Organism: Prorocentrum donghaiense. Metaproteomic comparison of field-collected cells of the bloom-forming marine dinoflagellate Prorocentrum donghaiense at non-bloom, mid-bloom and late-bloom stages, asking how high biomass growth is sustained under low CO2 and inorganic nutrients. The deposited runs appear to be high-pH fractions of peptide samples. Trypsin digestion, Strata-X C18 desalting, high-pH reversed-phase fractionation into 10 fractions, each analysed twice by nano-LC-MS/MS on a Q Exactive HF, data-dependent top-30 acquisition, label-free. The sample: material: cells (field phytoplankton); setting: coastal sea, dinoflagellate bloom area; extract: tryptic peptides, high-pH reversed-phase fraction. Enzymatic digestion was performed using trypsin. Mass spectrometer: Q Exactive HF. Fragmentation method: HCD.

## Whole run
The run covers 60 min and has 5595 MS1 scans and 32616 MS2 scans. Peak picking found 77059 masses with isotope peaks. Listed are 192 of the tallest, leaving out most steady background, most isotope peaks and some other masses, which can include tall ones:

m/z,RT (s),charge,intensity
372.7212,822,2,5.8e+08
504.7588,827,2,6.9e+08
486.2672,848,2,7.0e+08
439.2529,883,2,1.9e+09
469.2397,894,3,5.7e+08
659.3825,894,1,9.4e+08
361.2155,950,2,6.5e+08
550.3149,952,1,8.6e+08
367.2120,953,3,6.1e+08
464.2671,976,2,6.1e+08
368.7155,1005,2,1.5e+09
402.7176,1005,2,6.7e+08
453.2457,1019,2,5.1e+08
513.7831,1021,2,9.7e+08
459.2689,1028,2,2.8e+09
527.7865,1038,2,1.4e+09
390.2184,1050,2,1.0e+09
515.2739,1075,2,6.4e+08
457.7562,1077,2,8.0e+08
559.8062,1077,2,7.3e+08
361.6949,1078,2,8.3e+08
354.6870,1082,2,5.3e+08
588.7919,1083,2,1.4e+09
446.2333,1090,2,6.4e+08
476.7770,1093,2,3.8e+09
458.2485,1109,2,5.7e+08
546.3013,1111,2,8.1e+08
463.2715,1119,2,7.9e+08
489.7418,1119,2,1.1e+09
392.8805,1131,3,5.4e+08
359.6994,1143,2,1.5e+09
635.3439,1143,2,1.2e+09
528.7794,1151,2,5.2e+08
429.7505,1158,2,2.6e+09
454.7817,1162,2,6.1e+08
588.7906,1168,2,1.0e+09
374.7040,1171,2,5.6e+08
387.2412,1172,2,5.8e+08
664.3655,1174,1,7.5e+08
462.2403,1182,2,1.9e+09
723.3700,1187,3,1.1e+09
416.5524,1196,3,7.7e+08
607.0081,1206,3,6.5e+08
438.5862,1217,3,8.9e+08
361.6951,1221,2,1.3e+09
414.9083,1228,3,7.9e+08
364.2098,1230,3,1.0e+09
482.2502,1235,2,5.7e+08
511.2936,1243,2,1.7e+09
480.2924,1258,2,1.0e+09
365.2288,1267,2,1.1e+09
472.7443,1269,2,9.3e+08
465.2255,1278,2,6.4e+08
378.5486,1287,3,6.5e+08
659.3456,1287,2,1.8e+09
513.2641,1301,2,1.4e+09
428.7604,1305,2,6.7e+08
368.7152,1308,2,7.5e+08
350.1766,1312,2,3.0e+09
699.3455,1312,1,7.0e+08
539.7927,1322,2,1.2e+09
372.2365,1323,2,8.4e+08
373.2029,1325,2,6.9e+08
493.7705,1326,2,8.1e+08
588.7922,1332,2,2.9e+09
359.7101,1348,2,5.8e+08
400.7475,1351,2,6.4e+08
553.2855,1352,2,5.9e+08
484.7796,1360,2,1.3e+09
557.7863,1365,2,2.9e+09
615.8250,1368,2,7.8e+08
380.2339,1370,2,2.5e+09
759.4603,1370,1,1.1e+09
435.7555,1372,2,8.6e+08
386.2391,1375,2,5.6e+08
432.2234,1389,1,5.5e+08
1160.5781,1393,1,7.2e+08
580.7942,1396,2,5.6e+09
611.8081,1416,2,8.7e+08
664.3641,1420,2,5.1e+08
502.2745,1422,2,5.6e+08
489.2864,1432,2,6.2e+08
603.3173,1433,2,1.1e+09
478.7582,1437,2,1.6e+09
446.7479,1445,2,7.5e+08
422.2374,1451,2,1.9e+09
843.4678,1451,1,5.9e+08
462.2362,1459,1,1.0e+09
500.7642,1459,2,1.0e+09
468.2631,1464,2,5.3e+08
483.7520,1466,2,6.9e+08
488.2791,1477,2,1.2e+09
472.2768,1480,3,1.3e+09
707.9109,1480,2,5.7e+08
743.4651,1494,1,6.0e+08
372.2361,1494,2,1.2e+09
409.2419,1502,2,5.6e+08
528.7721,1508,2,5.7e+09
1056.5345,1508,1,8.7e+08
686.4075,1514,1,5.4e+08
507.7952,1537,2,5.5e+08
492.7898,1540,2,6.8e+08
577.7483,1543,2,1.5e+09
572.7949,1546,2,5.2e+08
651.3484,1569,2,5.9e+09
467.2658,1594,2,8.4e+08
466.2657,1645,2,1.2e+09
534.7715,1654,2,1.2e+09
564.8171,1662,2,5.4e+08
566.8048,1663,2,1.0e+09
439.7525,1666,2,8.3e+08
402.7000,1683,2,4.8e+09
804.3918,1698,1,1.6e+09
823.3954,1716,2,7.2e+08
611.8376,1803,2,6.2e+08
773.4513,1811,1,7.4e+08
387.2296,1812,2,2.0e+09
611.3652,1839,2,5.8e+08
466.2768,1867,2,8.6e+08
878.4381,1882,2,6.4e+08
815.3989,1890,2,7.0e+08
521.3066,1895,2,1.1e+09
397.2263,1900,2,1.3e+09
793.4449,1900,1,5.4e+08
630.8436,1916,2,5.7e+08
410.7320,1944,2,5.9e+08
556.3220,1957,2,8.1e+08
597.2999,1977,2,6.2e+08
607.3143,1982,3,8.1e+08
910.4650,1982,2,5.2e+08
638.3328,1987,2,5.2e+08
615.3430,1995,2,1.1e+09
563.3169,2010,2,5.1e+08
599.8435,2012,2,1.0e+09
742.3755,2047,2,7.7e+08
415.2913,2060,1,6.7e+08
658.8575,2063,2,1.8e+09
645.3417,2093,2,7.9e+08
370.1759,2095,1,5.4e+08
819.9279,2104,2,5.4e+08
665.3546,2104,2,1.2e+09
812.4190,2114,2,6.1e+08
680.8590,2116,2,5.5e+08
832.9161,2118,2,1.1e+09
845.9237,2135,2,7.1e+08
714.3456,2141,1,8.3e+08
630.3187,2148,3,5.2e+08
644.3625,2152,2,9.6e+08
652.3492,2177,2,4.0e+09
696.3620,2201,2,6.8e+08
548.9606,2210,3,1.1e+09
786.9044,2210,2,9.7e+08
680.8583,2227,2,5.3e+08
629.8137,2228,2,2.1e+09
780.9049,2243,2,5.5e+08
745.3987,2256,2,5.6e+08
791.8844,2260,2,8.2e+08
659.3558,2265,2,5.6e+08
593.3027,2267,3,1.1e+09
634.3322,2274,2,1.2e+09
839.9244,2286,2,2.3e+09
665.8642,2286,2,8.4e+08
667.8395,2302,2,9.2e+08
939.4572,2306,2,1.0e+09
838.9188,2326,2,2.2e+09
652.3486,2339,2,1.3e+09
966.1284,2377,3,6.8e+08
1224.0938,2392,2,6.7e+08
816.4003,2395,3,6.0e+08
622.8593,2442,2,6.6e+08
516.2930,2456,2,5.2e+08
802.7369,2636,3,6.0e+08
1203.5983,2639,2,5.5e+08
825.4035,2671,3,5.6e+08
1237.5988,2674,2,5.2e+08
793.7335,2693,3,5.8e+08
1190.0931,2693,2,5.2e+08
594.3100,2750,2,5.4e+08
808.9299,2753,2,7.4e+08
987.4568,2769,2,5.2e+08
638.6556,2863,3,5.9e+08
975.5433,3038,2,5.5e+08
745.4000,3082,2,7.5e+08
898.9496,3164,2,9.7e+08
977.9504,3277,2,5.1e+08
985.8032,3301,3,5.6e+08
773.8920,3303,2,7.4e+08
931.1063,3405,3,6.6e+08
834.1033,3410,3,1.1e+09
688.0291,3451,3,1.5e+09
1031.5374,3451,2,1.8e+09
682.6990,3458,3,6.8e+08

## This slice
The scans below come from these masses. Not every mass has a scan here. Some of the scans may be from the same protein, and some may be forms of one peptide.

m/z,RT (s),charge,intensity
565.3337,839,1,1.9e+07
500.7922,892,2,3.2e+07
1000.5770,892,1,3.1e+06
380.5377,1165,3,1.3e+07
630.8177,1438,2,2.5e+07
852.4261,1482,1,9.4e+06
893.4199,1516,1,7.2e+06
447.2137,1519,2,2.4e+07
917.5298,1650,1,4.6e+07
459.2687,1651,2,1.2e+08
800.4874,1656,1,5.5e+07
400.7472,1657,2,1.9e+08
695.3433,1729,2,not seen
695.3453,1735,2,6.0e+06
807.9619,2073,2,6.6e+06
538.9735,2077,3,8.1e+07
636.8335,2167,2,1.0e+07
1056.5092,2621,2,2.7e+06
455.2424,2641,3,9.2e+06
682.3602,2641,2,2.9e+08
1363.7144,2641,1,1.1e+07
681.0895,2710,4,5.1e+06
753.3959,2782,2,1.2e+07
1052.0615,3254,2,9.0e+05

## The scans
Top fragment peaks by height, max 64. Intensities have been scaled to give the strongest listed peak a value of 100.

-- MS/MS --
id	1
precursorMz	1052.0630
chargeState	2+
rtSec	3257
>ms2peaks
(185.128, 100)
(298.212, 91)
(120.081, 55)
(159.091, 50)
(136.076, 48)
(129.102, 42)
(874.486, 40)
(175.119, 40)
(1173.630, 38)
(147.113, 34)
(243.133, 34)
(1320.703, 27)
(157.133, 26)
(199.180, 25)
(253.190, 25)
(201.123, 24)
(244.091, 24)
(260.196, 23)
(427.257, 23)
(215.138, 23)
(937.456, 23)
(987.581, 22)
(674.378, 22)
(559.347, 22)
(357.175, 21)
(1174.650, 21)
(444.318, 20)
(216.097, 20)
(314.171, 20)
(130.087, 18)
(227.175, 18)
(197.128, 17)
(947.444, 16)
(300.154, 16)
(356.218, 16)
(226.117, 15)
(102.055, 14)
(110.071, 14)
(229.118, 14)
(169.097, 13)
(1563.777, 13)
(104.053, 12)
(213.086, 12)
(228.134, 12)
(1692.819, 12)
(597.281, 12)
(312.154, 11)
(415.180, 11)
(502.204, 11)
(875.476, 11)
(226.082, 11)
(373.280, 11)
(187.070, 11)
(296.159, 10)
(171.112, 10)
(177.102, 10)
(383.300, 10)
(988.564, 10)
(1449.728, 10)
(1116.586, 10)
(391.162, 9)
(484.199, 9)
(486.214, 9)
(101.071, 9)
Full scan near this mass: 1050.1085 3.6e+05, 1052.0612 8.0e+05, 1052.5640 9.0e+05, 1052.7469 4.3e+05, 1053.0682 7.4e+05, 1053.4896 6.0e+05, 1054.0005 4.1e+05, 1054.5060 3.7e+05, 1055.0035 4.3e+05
Peaks accounted for:
  147.113 y1 +K
  260.196 y2 +L
  373.280 y3 +L
  444.318 y4 +A
  559.347 y5 +D
  674.378 y6 +D
  874.486 y8 +SI
  1173.630 y11 +GEI
  1320.703 y12 +F
  1563.777 y14 +NE
  1692.819 y15 +E
  185.128 b2 +IA
  298.212 b3 +I
  129.102 y1-18
  130.087 y1-17
  157.133 a2
  187.070 internal GE
  199.180 internal II-28
  201.123 internal IS
  215.138 internal IE-28
  216.097 internal EN-28
  226.082 internal EN-18
  227.175 internal II
  229.118 internal ID
  243.133 internal IE
  244.091 internal EN
  300.154 internal GEI
  356.218 internal IIE
  357.175 internal IEN
  391.162 internal NEF
  415.180 internal IDDA
  427.257 internal AIIE
  486.214 internal IENE
  102.055 immonium E
  120.081 immonium F
Likeliest peptide: IAIIENEFGEISIDDALLK (near certain)
From: CobW/HypB/UreG nucleotide-binding domain-containing protein (PCOR1329_LOCUS56747, A0ABN9VCF0, Prorocentrum cordatum)

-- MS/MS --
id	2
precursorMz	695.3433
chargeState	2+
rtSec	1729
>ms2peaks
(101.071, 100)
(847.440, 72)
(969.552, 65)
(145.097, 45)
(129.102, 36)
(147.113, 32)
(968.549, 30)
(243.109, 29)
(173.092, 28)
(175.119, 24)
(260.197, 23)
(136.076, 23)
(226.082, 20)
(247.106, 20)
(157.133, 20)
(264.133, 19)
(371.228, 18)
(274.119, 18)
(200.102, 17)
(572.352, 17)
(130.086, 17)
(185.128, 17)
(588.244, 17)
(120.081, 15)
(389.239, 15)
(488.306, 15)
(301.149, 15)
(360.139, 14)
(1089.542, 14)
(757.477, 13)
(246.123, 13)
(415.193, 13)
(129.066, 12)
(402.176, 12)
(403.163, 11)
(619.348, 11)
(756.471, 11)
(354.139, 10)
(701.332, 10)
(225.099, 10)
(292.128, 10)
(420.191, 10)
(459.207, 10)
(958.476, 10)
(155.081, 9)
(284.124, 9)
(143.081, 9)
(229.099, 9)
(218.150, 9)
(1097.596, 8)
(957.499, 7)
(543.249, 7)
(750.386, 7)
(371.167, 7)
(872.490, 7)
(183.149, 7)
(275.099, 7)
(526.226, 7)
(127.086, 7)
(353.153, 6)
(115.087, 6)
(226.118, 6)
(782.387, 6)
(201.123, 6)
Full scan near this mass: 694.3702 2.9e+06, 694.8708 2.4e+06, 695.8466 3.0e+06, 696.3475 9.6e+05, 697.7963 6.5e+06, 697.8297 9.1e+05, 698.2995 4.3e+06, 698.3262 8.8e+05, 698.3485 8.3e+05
Peaks accounted for:
  147.113 y1 +K
  260.197 y2 +L
  389.239 y3 +E
  488.306 y4 +V
  619.348 y5 +M
  750.386 y6 +M
  847.440 y7 +P
  1089.542 y9 +NQ
  173.092 b2 +TA
  301.149 b3 +Q
  415.193 b4 +N
  543.249 b5 +Q
  129.102 y1-18
  130.086 y1-17
  371.228 y3-18
  958.476 y8-17
  155.081 b2-18
  284.124 b3-17
  526.226 b5-17
  145.097 a2
  360.139 internal PMM
  371.167 internal QNQ
  459.207 internal PMMV
  701.332 internal PMMVEL
  101.071 immonium Q
Likeliest peptide: TAQNQPMMVELK (near certain)
From: U6 snRNA-associated Sm-like protein LSm4 (LSM4, A0ABN9WU42, Prorocentrum cordatum)

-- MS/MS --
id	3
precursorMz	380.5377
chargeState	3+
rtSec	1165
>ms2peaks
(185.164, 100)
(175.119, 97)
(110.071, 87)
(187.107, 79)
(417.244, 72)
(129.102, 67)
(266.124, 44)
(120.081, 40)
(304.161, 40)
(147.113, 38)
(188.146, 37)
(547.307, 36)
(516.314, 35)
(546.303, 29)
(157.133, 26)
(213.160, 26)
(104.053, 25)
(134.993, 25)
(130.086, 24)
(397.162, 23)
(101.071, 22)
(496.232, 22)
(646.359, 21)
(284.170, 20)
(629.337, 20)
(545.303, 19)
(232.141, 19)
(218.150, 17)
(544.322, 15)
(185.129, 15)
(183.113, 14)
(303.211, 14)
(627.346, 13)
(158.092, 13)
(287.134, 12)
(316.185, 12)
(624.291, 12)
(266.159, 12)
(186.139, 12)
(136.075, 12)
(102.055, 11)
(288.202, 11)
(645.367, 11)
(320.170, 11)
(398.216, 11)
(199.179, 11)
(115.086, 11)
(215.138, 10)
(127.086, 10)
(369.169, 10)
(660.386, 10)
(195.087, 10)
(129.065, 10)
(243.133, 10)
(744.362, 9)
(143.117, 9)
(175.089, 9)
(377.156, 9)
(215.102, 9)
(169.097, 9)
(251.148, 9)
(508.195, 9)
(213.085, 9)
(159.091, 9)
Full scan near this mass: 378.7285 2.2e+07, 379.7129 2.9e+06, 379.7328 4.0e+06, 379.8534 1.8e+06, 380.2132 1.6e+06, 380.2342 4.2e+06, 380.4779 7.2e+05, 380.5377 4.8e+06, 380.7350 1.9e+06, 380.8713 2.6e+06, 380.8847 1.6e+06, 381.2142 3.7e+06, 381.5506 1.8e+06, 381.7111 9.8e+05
Peaks accounted for:
  175.119 y1 +R
  304.161 y2 +E
  417.244 y3 +I
  516.314 y4 +V
  129.065 b2 +AG
  266.124 b3 +H
  397.162 b4 +M
  496.232 b5 +V
  624.291 b6 +Q
  158.092 y1-17
  287.134 y2-17
  627.346 y5-17
  101.071 a2
  369.169 a4
  102.055 immonium E
  104.053 immonium M
  110.071 immonium H
Likeliest peptide: AGHMVQVIER (near certain)
From: Glutamate synthase (NADPH) (PCOR1329_LOCUS71976, A0ABN9WZH1, Prorocentrum cordatum)

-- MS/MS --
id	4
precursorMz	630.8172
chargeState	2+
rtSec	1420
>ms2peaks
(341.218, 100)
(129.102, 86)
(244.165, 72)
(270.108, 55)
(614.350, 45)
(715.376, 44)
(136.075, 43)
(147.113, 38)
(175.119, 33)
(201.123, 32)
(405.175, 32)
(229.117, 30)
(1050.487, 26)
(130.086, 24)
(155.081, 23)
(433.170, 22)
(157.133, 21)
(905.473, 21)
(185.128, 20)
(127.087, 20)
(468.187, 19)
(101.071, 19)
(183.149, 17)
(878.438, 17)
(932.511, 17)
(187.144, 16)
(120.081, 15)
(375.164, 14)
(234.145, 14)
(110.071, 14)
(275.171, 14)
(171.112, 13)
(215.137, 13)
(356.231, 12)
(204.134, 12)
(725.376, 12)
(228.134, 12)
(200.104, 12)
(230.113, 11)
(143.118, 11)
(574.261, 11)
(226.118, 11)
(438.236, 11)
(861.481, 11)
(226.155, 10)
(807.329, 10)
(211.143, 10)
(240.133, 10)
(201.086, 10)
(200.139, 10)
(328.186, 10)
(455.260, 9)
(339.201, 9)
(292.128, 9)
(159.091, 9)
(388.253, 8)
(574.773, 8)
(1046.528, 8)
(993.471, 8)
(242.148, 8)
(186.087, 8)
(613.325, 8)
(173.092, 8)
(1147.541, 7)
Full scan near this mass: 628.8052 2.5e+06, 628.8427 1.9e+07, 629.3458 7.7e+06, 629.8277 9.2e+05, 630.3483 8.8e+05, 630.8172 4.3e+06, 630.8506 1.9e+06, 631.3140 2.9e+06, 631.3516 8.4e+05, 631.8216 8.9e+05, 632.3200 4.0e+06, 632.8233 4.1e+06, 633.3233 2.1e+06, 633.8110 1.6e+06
Peaks accounted for:
  147.113 y1 +K
  244.165 y2 +P
  341.218 y3 +P
  455.260 y4 +N
  715.376 y6 +PY
  878.438 y7 +Y
  993.471 y8 +D
  1050.487 y9 +G
  1147.541 y10 +P
  211.143 b2 +IP
  129.102 y1-18
  130.086 y1-17
  226.155 y2-18
  438.236 y4-17
  183.149 a2
  270.108 internal PGD
  375.164 internal PYN
  433.170 internal PGDY
  136.075 immonium Y
Likeliest peptide: IPGDYPYNPPK (near certain)
From: UBC core domain-containing protein (PCOR1329_LOCUS36067, A0ABN9T745, Prorocentrum cordatum)

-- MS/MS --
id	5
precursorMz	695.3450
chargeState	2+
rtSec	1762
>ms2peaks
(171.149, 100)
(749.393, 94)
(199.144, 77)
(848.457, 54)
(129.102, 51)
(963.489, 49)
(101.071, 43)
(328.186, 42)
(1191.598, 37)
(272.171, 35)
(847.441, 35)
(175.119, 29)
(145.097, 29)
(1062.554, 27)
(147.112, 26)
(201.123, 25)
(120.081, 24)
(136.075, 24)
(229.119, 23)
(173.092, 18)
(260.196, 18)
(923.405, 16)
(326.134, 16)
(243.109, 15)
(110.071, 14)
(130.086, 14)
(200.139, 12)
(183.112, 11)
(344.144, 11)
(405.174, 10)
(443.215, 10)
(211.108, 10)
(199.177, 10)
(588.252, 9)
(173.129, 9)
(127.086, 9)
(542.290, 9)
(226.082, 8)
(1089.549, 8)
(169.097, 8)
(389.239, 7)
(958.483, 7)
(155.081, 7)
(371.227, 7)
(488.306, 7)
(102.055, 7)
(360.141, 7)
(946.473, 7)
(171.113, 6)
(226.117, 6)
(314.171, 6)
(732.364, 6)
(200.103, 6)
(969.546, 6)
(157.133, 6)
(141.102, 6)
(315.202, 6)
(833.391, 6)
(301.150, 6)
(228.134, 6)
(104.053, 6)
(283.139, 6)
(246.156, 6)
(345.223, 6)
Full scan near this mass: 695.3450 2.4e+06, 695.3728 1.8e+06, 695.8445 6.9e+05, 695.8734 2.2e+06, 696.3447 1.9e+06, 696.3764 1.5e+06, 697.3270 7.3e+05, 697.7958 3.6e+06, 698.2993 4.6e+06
The same precursor as scan 2. Recurring here: scan 2's b2, b3, y1, y2, y3, y4, y7 and y9.
Peaks accounted for:
  147.112 y1 +K
  260.196 y2 +L
  389.239 y3 +E
  488.306 y4 +V
  847.441 y7 +PMM
  1089.549 y9 +NQ
  173.092 b2 +TA
  301.150 b3 +Q
  129.102 y1-18
  130.086 y1-17
  371.227 y3-18
  155.081 b2-18
  283.139 b3-18
  145.097 a2
  101.071 immonium Q
  102.055 immonium E
  104.053 immonium M
Likeliest peptide: TAQNQPMMVELK (near certain)
From: U6 snRNA-associated Sm-like protein LSm4 (LSM4, A0ABN9WU42, Prorocentrum cordatum)

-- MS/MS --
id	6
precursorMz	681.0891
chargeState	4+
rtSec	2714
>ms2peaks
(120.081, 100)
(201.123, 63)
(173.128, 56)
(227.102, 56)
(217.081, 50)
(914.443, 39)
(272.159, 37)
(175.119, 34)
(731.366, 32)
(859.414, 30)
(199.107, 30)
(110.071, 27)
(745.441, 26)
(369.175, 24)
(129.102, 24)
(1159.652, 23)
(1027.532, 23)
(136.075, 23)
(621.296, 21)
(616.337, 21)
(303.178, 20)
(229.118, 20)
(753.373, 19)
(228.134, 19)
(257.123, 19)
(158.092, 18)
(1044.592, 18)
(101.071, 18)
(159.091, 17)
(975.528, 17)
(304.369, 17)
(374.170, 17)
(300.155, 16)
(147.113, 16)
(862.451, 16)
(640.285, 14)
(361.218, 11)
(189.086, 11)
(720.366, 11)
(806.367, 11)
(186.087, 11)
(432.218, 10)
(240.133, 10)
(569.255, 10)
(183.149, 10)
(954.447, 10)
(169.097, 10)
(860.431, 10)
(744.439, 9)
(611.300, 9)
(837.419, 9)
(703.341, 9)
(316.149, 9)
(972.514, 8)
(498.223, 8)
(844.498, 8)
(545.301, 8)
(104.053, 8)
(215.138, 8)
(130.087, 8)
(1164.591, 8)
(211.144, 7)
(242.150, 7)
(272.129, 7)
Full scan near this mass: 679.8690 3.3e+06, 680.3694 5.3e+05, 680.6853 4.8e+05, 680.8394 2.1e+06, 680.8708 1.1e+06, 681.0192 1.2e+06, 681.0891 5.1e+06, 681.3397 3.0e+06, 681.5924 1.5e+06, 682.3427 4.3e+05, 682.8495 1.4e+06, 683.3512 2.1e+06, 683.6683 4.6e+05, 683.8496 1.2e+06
Peaks accounted for:
  175.119 y1 +R
  361.218 y3 +SV
  621.296 y5 +ME
  720.366 y6 +V
  914.443 y8 +GH
  1027.532 y9 +L
  1164.591 y10 +H
  211.144 b2 +LP
  611.300 b6
  753.373 b8 +AA
  158.092 y1-17
  703.341 y6-17
  183.149 a2
  240.133 internal PAA
  316.149 internal ESV
  369.175 internal PAAE
  374.170 internal PEF
  569.255 internal PAAEEA
  104.053 immonium M
  110.071 immonium H
  120.081 immonium F
Likeliest peptide: LPAAEEAATPEFVETHLGHVMESVR at M+1 (very likely)
From: Uroporphyrinogen decarboxylase (URO-D) domain-containing protein (PCOR1329_LOCUS36692, A0ABN9T8T9, Prorocentrum cordatum)

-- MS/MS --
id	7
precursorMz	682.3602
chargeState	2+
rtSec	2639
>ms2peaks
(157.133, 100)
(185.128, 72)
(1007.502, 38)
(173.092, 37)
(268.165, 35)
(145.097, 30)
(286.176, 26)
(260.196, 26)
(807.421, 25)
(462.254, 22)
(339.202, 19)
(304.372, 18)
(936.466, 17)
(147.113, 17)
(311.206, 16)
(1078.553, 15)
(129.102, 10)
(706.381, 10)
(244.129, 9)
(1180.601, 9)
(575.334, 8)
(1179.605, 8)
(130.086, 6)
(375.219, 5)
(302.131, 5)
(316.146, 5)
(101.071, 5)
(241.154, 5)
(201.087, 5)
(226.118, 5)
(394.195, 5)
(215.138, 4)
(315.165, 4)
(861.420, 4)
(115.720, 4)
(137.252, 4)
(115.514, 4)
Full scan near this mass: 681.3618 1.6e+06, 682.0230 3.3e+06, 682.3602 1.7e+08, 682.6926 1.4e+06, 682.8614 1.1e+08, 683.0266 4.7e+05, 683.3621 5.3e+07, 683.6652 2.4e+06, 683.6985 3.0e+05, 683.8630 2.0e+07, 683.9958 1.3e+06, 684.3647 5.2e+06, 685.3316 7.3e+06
Peaks accounted for:
  147.113 y1 +K
  260.196 y2 +L
  375.219 y3 +D
  462.254 y4 +S
  575.334 y5 +I
  185.128 b2 +IA
  286.176 b3 +T
  129.102 y1-18
  130.086 y1-17
  268.165 b3-18
  157.133 a2
  145.097 internal AT-28
  173.092 internal AT
Likeliest peptide: IATWTSEISDLK (near certain)
From: Uncharacterized protein (PCOR1329_LOCUS42600, A0ABN9TV18, Prorocentrum cordatum)

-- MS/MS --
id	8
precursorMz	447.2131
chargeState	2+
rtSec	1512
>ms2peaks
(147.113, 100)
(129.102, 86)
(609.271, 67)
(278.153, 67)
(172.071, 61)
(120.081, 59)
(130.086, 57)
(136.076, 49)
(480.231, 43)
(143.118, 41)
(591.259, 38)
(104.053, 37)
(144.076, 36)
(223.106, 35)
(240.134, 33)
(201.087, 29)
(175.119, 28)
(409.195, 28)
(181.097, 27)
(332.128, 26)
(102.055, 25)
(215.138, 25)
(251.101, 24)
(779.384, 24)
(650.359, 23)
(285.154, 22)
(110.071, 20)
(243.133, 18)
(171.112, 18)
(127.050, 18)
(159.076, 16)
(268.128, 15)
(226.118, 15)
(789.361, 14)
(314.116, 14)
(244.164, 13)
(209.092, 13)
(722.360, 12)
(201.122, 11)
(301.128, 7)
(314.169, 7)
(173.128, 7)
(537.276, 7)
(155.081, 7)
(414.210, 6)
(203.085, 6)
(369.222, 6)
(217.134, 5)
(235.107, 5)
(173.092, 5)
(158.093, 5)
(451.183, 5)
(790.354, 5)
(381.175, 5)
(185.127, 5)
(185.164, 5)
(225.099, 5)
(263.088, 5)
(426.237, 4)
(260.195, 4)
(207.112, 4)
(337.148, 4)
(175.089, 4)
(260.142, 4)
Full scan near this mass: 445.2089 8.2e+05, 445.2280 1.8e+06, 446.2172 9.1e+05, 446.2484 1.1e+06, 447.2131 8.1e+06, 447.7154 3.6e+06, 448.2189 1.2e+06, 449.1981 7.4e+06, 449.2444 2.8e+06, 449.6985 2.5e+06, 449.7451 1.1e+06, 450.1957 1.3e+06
Peaks accounted for:
  147.113 y1 +K
  278.153 y2 +M
  409.195 y3 +M
  480.231 y4 +A
  609.271 y5 +E
  722.360 y6 +L
  779.384 y7 +G
  172.071 b2 +NG
  285.154 b3 +L
  129.102 y1-18
  130.086 y1-17
  260.142 y2-18
  591.259 y5-18
  268.128 b3-17
  144.076 a2
  143.118 internal GL-28
  171.112 internal GL
  173.092 internal EA-28
  175.089 internal AM-28
  201.087 internal EA
  203.085 internal AM
  215.138 internal LE-28
  243.133 internal LE
  263.088 internal MM
  314.116 internal EAM-18
  314.169 internal LEA
  332.128 internal EAM
  102.055 immonium E
  104.053 immonium M
Likeliest peptide: NGLEAMMK (near certain)
From: Uncharacterized protein (PCOR1329_LOCUS64377, A0ABN9W615, Prorocentrum cordatum)

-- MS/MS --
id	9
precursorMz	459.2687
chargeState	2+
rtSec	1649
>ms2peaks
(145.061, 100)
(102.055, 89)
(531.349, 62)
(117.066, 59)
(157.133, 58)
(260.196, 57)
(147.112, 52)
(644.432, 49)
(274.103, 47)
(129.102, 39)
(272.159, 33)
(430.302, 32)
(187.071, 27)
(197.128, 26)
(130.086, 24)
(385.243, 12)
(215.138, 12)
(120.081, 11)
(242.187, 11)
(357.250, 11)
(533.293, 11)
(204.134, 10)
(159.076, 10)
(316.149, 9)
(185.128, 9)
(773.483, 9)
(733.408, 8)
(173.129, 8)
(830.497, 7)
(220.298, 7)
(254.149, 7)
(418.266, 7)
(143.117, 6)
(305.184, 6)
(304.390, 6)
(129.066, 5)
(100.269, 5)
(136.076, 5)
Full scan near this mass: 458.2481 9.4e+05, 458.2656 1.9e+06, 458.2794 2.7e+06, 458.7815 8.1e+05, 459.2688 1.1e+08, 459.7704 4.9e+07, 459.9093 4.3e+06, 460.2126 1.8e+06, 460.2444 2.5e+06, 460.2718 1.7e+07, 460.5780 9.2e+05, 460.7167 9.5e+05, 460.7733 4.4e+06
Peaks accounted for:
  147.112 y1 +K
  260.196 y2 +L
  430.302 y4 +GI
  531.349 y5 +T
  644.432 y6 +I
  773.483 y7 +E
  830.497 y8 +G
  145.061 b2 +SG
  274.103 b3 +E
  129.102 y1-18
  130.086 y1-17
  242.187 y2-18
  117.066 a2
  159.076 internal TG
  187.071 internal GE
  197.128 internal IT-18
  215.138 internal IT
  254.149 internal ITG-18
  272.159 internal ITG
  385.243 internal ITGI
  102.055 immonium E
Likeliest peptide: SGEITGILK (near certain)
From: Uncharacterized protein (PCOR1329_LOCUS42600, A0ABN9TV18, Prorocentrum cordatum)

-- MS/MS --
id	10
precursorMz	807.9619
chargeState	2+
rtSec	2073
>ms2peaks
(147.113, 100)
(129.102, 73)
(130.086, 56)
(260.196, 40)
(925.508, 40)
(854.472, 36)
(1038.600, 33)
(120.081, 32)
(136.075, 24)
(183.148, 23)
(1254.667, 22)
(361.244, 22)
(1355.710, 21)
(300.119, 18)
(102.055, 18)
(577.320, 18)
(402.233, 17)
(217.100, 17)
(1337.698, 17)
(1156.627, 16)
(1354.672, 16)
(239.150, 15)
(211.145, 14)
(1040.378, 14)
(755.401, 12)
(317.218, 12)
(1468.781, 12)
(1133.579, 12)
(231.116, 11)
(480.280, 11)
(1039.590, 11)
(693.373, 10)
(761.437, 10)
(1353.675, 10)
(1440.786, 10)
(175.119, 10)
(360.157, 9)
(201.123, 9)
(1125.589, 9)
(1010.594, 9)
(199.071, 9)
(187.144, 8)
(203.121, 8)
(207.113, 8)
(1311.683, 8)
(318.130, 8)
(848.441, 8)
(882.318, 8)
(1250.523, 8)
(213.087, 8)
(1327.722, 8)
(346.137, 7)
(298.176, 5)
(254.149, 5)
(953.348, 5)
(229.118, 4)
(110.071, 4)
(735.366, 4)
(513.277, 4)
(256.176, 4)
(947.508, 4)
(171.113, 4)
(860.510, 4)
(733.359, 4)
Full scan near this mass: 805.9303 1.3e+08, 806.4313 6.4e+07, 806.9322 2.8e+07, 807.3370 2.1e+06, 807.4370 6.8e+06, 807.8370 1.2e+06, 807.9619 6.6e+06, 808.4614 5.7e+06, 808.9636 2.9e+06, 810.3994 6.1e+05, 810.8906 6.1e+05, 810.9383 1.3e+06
Peaks accounted for:
  147.113 y1 +K
  260.196 y2 +I
  361.244 y3 +T
  577.320 y5 +SE
  761.437 y7 +AI
  860.510 y8 +V
  256.176 b2 +VR
  513.277 b4 +QE
  755.401 b6 +EL
  854.472 b7 +V
  925.508 b8 +A
  1038.600 b9 +I
  1254.667 b11 +SE
  1355.710 b12 +T
  129.102 y1-18
  130.086 y1-17
  239.150 b2-17
  1337.698 b12-18
  1010.594 a9
  1327.722 a12
  171.113 internal VA
  201.123 internal IS
  300.119 internal SET-18
  318.130 internal SET
  102.055 immonium E
Likeliest peptide: VRQEELVAISETIK (very likely)
From: Uncharacterized protein (PCOR1329_LOCUS42600, A0ABN9TV18, Prorocentrum cordatum)

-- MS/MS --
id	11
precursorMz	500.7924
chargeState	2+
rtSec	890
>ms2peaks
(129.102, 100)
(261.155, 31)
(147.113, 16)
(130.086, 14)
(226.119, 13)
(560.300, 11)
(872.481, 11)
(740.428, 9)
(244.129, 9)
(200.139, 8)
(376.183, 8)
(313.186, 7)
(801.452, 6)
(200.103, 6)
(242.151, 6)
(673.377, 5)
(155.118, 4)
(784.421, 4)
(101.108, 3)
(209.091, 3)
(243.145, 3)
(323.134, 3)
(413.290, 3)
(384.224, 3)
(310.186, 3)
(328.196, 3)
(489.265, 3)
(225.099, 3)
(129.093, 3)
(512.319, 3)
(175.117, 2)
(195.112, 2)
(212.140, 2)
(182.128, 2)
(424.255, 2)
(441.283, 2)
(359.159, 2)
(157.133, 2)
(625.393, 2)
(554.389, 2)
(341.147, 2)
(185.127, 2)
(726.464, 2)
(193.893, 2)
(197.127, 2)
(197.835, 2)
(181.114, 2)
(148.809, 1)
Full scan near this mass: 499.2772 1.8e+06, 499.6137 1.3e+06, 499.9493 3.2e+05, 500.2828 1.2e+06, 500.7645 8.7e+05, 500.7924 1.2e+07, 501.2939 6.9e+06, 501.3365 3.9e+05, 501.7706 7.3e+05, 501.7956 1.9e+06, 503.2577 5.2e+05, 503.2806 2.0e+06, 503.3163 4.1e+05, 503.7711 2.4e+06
Peaks accounted for:
  147.113 y1 +K
  261.155 y2 +N
  376.183 y3 +D
  489.265 y4 +L
  560.300 y5 +A
  673.377 y6 +I
  801.452 y7 +Q
  872.481 y8 +A
  200.139 b2 +KA
  328.196 b3 +Q
  441.283 b4 +I
  512.319 b5 +A
  625.393 b6 +L
  740.428 b7 +D
  129.102 y1-18
  130.086 y1-17
  243.145 y2-18
  244.129 y2-17
  359.159 y3-17
  784.421 y7-17
  182.128 b2-18
  310.186 b3-18
  424.255 b4-17
  212.140 b4-18(2+)
  101.108 a1
  157.133 internal IA-28
  185.127 internal IA
  200.103 internal AQ
  242.151 internal QI
  313.186 internal AQI
  384.224 internal AQIA
Likeliest peptide: KAQIALDNK (near certain)
From: Uncharacterized protein (PCOR1329_LOCUS33550, A0ABN9SXL7, Prorocentrum cordatum)

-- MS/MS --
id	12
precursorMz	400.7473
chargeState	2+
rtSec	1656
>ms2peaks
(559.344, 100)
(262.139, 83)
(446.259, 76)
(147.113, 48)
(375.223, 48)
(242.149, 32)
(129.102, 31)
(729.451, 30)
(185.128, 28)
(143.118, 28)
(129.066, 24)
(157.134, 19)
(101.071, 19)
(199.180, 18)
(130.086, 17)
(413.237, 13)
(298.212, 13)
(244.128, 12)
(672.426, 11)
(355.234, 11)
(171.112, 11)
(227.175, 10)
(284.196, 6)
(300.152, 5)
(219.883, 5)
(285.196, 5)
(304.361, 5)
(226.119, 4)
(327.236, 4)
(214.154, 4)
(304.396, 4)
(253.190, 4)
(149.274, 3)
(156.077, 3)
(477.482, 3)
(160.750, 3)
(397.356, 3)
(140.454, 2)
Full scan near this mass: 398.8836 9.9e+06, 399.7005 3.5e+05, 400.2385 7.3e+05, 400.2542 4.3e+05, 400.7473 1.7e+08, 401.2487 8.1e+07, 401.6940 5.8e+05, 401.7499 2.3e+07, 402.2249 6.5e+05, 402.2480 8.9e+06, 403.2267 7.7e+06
Peaks accounted for:
  147.113 y1 +K
  262.139 y2 +D
  375.223 y3 +L
  446.259 y4 +A
  559.344 y5 +L
  672.426 y6 +I
  729.451 y7 +G
  129.066 b2 +AG
  242.149 b3 +I
  355.234 b4 +L
  129.102 y1-18
  130.086 y1-17
  244.128 y2-18
  101.071 a2
  214.154 a3
  327.236 a4
  143.118 internal GI-28
  157.134 internal LA-28
  171.112 internal GI
  185.128 internal LA
  199.180 internal IL-28
  227.175 internal IL
  284.196 internal GIL
  298.212 internal ILA
  300.152 internal ALD
  413.237 internal LALD
Likeliest peptide: AGILALDK (near certain)
From: Uncharacterized protein (PCOR1329_LOCUS42600, A0ABN9TV18, Prorocentrum cordatum)

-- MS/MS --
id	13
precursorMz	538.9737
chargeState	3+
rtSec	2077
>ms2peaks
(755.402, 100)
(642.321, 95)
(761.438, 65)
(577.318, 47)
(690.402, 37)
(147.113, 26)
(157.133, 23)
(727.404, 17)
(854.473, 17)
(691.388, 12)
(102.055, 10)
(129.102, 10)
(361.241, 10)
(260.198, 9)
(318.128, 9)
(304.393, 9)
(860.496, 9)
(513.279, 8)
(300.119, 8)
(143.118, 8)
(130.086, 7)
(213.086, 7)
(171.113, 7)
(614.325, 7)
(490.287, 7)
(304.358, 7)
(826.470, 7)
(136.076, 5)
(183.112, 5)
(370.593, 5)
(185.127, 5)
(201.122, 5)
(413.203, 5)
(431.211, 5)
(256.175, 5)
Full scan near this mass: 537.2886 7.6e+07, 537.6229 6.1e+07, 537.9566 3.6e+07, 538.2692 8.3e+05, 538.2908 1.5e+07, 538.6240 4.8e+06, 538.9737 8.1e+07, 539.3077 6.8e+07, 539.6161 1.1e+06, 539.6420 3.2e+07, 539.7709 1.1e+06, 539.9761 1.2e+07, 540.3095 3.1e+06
The same neutral mass as scan 10, in a different charge state and at about the same time. The peaks in common include that scan's b6, b7, y1, y2, y3, y5, y7 and y8.
Peaks accounted for:
  147.113 y1 +K
  260.198 y2 +I
  361.241 y3 +T
  490.287 y4 +E
  577.318 y5 +S
  690.402 y6 +I
  761.438 y7 +A
  860.496 y8 +V
  256.175 b2 +VR
  513.279 b4 +QE
  642.321 b5 +E
  755.402 b6 +L
  854.473 b7 +V
  129.102 y1-18
  130.086 y1-17
  614.325 a5
  727.404 a6
  143.118 internal VA-28
  157.133 internal AI-28
  171.113 internal VA
  183.112 internal IS-18
  185.127 internal AI
  201.122 internal IS
  300.119 internal SET-18
  318.128 internal SET
  431.211 internal ISET
  102.055 immonium E
Likeliest peptide: VRQEELVAISETIK (near certain)
From: Uncharacterized protein (PCOR1329_LOCUS42600, A0ABN9TV18, Prorocentrum cordatum)

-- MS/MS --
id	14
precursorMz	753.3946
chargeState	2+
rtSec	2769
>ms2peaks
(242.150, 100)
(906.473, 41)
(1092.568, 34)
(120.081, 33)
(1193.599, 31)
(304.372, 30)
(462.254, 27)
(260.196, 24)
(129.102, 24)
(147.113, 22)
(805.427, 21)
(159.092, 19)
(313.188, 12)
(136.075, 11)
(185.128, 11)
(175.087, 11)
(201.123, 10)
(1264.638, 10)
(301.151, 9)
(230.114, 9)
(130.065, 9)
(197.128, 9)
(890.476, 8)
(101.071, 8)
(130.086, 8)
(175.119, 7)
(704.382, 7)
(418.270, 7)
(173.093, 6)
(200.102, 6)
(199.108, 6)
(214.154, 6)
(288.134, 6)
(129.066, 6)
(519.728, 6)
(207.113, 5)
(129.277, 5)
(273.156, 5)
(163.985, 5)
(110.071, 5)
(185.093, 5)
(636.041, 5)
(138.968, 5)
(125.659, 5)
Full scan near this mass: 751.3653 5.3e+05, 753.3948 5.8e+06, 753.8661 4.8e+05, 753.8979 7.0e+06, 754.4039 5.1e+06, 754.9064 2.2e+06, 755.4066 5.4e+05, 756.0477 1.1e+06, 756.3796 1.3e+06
Against scan 7, this peptide measures about 142.07 Da heavier. Recurring here: scan 7's y1, y2 and y4.
Peaks accounted for:
  147.113 y1 +K
  260.196 y2 +L
  462.254 y4 +SD
  805.427 y7 +SE[Methyl]I
  906.473 y8 +T
  1092.568 y9 +W
  1193.599 y10 +T
  1264.638 y11 +A
  129.066 b2 +GA
  242.150 b3 +I
  313.188 b4 +A
  129.102 y1-18
  130.086 y1-17
  101.071 a2
  214.154 a3
  173.093 internal AT
  185.128 internal AI
  201.123 internal IS
  288.134 internal TW
  159.092 immonium W
Likeliest peptide: GAIATWTSE[Methyl]ISDLK (likely)
From: Uncharacterized protein (PCOR1329_LOCUS42600, A0ABN9TV18, Prorocentrum cordatum), if the peptide is right

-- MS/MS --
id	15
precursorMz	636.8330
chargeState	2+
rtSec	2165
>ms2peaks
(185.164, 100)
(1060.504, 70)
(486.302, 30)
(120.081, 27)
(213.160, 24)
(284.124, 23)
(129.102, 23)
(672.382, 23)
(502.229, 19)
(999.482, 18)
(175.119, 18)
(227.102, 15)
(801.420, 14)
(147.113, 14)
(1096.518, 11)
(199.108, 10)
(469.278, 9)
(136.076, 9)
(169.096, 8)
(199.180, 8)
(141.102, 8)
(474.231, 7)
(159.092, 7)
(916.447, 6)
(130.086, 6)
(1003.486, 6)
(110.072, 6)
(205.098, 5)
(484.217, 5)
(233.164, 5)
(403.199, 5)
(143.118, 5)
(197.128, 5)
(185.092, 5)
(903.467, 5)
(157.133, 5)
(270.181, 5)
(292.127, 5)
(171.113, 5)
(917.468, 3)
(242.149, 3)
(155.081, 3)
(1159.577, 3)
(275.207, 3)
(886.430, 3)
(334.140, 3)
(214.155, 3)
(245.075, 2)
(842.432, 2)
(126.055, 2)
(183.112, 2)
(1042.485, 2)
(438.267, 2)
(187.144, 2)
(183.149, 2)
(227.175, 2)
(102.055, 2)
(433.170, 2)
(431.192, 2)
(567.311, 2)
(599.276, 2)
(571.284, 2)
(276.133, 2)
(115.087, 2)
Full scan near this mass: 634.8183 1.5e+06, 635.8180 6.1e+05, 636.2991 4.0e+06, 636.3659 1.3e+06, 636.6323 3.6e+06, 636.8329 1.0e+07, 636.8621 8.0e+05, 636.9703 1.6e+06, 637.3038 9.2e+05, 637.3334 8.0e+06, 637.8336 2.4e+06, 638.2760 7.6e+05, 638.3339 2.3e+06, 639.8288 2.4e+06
Peaks accounted for:
  175.119 y1 +R
  486.302 y4 +PTL
  672.382 y5 +W
  801.420 y6 +E
  916.447 y7 +D
  1003.486 y8 +S
  1060.504 y9 +G
  1159.577 y10 +V
  213.160 b2 +LV
  270.181 b3 +G
  469.278 y4-17
  1042.485 y9-18
  571.284 y10-18(2+)
  185.164 a2
  171.113 internal PT-28
  199.108 internal PT
  245.075 internal DE
  102.055 immonium E
  159.092 immonium W
Likeliest peptide: LVGSDEWPTLR (near certain)
From: Uncharacterized protein (PCOR1329_LOCUS16245, A0ABN9R0K0, Prorocentrum cordatum)

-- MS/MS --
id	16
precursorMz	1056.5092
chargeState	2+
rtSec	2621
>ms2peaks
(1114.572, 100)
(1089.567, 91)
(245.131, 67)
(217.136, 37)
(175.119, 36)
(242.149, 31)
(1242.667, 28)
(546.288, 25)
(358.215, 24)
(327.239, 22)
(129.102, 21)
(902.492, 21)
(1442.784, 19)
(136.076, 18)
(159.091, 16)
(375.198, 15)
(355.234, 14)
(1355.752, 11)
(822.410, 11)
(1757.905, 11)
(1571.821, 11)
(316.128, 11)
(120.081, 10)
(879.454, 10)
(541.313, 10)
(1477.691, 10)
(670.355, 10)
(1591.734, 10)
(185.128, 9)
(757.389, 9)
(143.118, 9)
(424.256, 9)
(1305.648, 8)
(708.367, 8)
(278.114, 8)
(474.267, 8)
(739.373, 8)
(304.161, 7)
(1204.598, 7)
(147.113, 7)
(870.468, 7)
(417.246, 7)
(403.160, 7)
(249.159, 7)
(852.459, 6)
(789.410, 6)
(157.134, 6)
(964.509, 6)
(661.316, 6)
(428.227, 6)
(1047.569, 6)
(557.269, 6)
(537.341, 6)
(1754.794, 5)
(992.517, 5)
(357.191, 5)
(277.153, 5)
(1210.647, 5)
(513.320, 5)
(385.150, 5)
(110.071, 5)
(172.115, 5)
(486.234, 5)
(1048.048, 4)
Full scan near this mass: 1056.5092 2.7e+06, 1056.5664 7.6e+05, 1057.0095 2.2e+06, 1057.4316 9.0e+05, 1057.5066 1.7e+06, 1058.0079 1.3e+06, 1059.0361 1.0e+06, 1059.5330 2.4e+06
Peaks accounted for:
  175.119 y1 +R
  304.161 y2 +E
  375.198 y3 +A
  474.267 y4 +V
  708.367 y6 +SF
  822.410 y7 +N
  992.517 y9 +GL
  1089.567 y10 +P
  1204.598 y11 +D
  1305.648 y12 +T
  1477.691 y14 +GD
  1591.734 y15 +N
  1754.794 y16 +Y
  245.131 b2 +ML
  358.215 b3 +I
  357.191 y3-18
  217.136 a2
  249.159 internal IY-28
  277.153 internal IY
  278.114 internal YN
  120.081 immonium F
  136.076 immonium Y
Likeliest peptide: MLIYNGDTDPGLNSFVAER (near certain)
From: Carboxypeptidase (PCOR1329_LOCUS15273, A0ABN9R0P6, Prorocentrum cordatum)

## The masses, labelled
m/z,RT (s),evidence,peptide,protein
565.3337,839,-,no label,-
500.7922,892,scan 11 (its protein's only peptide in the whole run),KAQIALDNK,Uncharacterized protein (A0ABN9SXL7) (rests on one peptide)
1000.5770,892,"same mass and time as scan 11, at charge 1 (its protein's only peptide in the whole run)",KAQIALDNK,Uncharacterized protein (A0ABN9SXL7) (rests on one peptide)
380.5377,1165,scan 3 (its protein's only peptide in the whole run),AGHMVQVIER,Glutamate synthase (NADPH) (A0ABN9WZH1) (rests on one peptide)
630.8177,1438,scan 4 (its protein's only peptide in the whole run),IPGDYPYNPPK,UBC core domain-containing protein (A0ABN9T745) (rests on one peptide)
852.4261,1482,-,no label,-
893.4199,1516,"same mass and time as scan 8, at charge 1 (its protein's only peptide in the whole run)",NGLEAMMK,Uncharacterized protein (A0ABN9W615) (rests on one peptide)
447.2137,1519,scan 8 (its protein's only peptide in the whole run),NGLEAMMK,Uncharacterized protein (A0ABN9W615) (rests on one peptide)
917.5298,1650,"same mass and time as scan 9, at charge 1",SGEITGILK,Uncharacterized protein (A0ABN9TV18)
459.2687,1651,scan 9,SGEITGILK,Uncharacterized protein (A0ABN9TV18)
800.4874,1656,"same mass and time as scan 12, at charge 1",AGILALDK,Uncharacterized protein (A0ABN9TV18)
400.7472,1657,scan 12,AGILALDK,Uncharacterized protein (A0ABN9TV18)
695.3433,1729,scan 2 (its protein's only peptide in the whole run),TAQNQPMMVELK,LSM4 (rests on one peptide)
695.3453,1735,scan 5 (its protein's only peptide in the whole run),TAQNQPMMVELK,LSM4 (rests on one peptide)
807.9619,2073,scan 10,VRQEELVAISETIK,Uncharacterized protein (A0ABN9TV18)
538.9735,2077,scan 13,VRQEELVAISETIK,Uncharacterized protein (A0ABN9TV18)
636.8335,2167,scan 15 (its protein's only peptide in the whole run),LVGSDEWPTLR,Uncharacterized protein (A0ABN9R0K0) (rests on one peptide)
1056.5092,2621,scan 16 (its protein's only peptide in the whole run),MLIYNGDTDPGLNSFVAER,Carboxypeptidase (A0ABN9R0P6) (rests on one peptide)
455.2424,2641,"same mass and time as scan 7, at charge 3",IATWTSEISDLK,Uncharacterized protein (A0ABN9TV18)
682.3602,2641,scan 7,IATWTSEISDLK,Uncharacterized protein (A0ABN9TV18)
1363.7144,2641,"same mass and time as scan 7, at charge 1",IATWTSEISDLK,Uncharacterized protein (A0ABN9TV18)
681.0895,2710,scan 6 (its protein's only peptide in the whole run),LPAAEEAATPEFVETHLGHVMESVR at M+1,Uroporphyrinogen decarboxylase (URO-D) domain-containing protein (A0ABN9T8T9) (rests on one peptide)
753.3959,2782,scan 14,GAIATWTSE[Methyl]ISDLK (uncertain),"Uncharacterized protein (A0ABN9TV18), if the peptide is right"
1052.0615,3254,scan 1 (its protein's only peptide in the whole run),IAIIENEFGEISIDDALLK,CobW/HypB/UreG nucleotide-binding domain-containing protein (A0ABN9VCF0) (rests on one peptide)

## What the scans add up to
- Scans 7, 9, 10, 12 and 13: 4 peptides of Uncharacterized protein (PCOR1329_LOCUS42600, A0ABN9TV18, Prorocentrum cordatum). These scans cover residues 293-301, 398-411 and 535-554 of its 732 residues. Scan 14 may belong here too.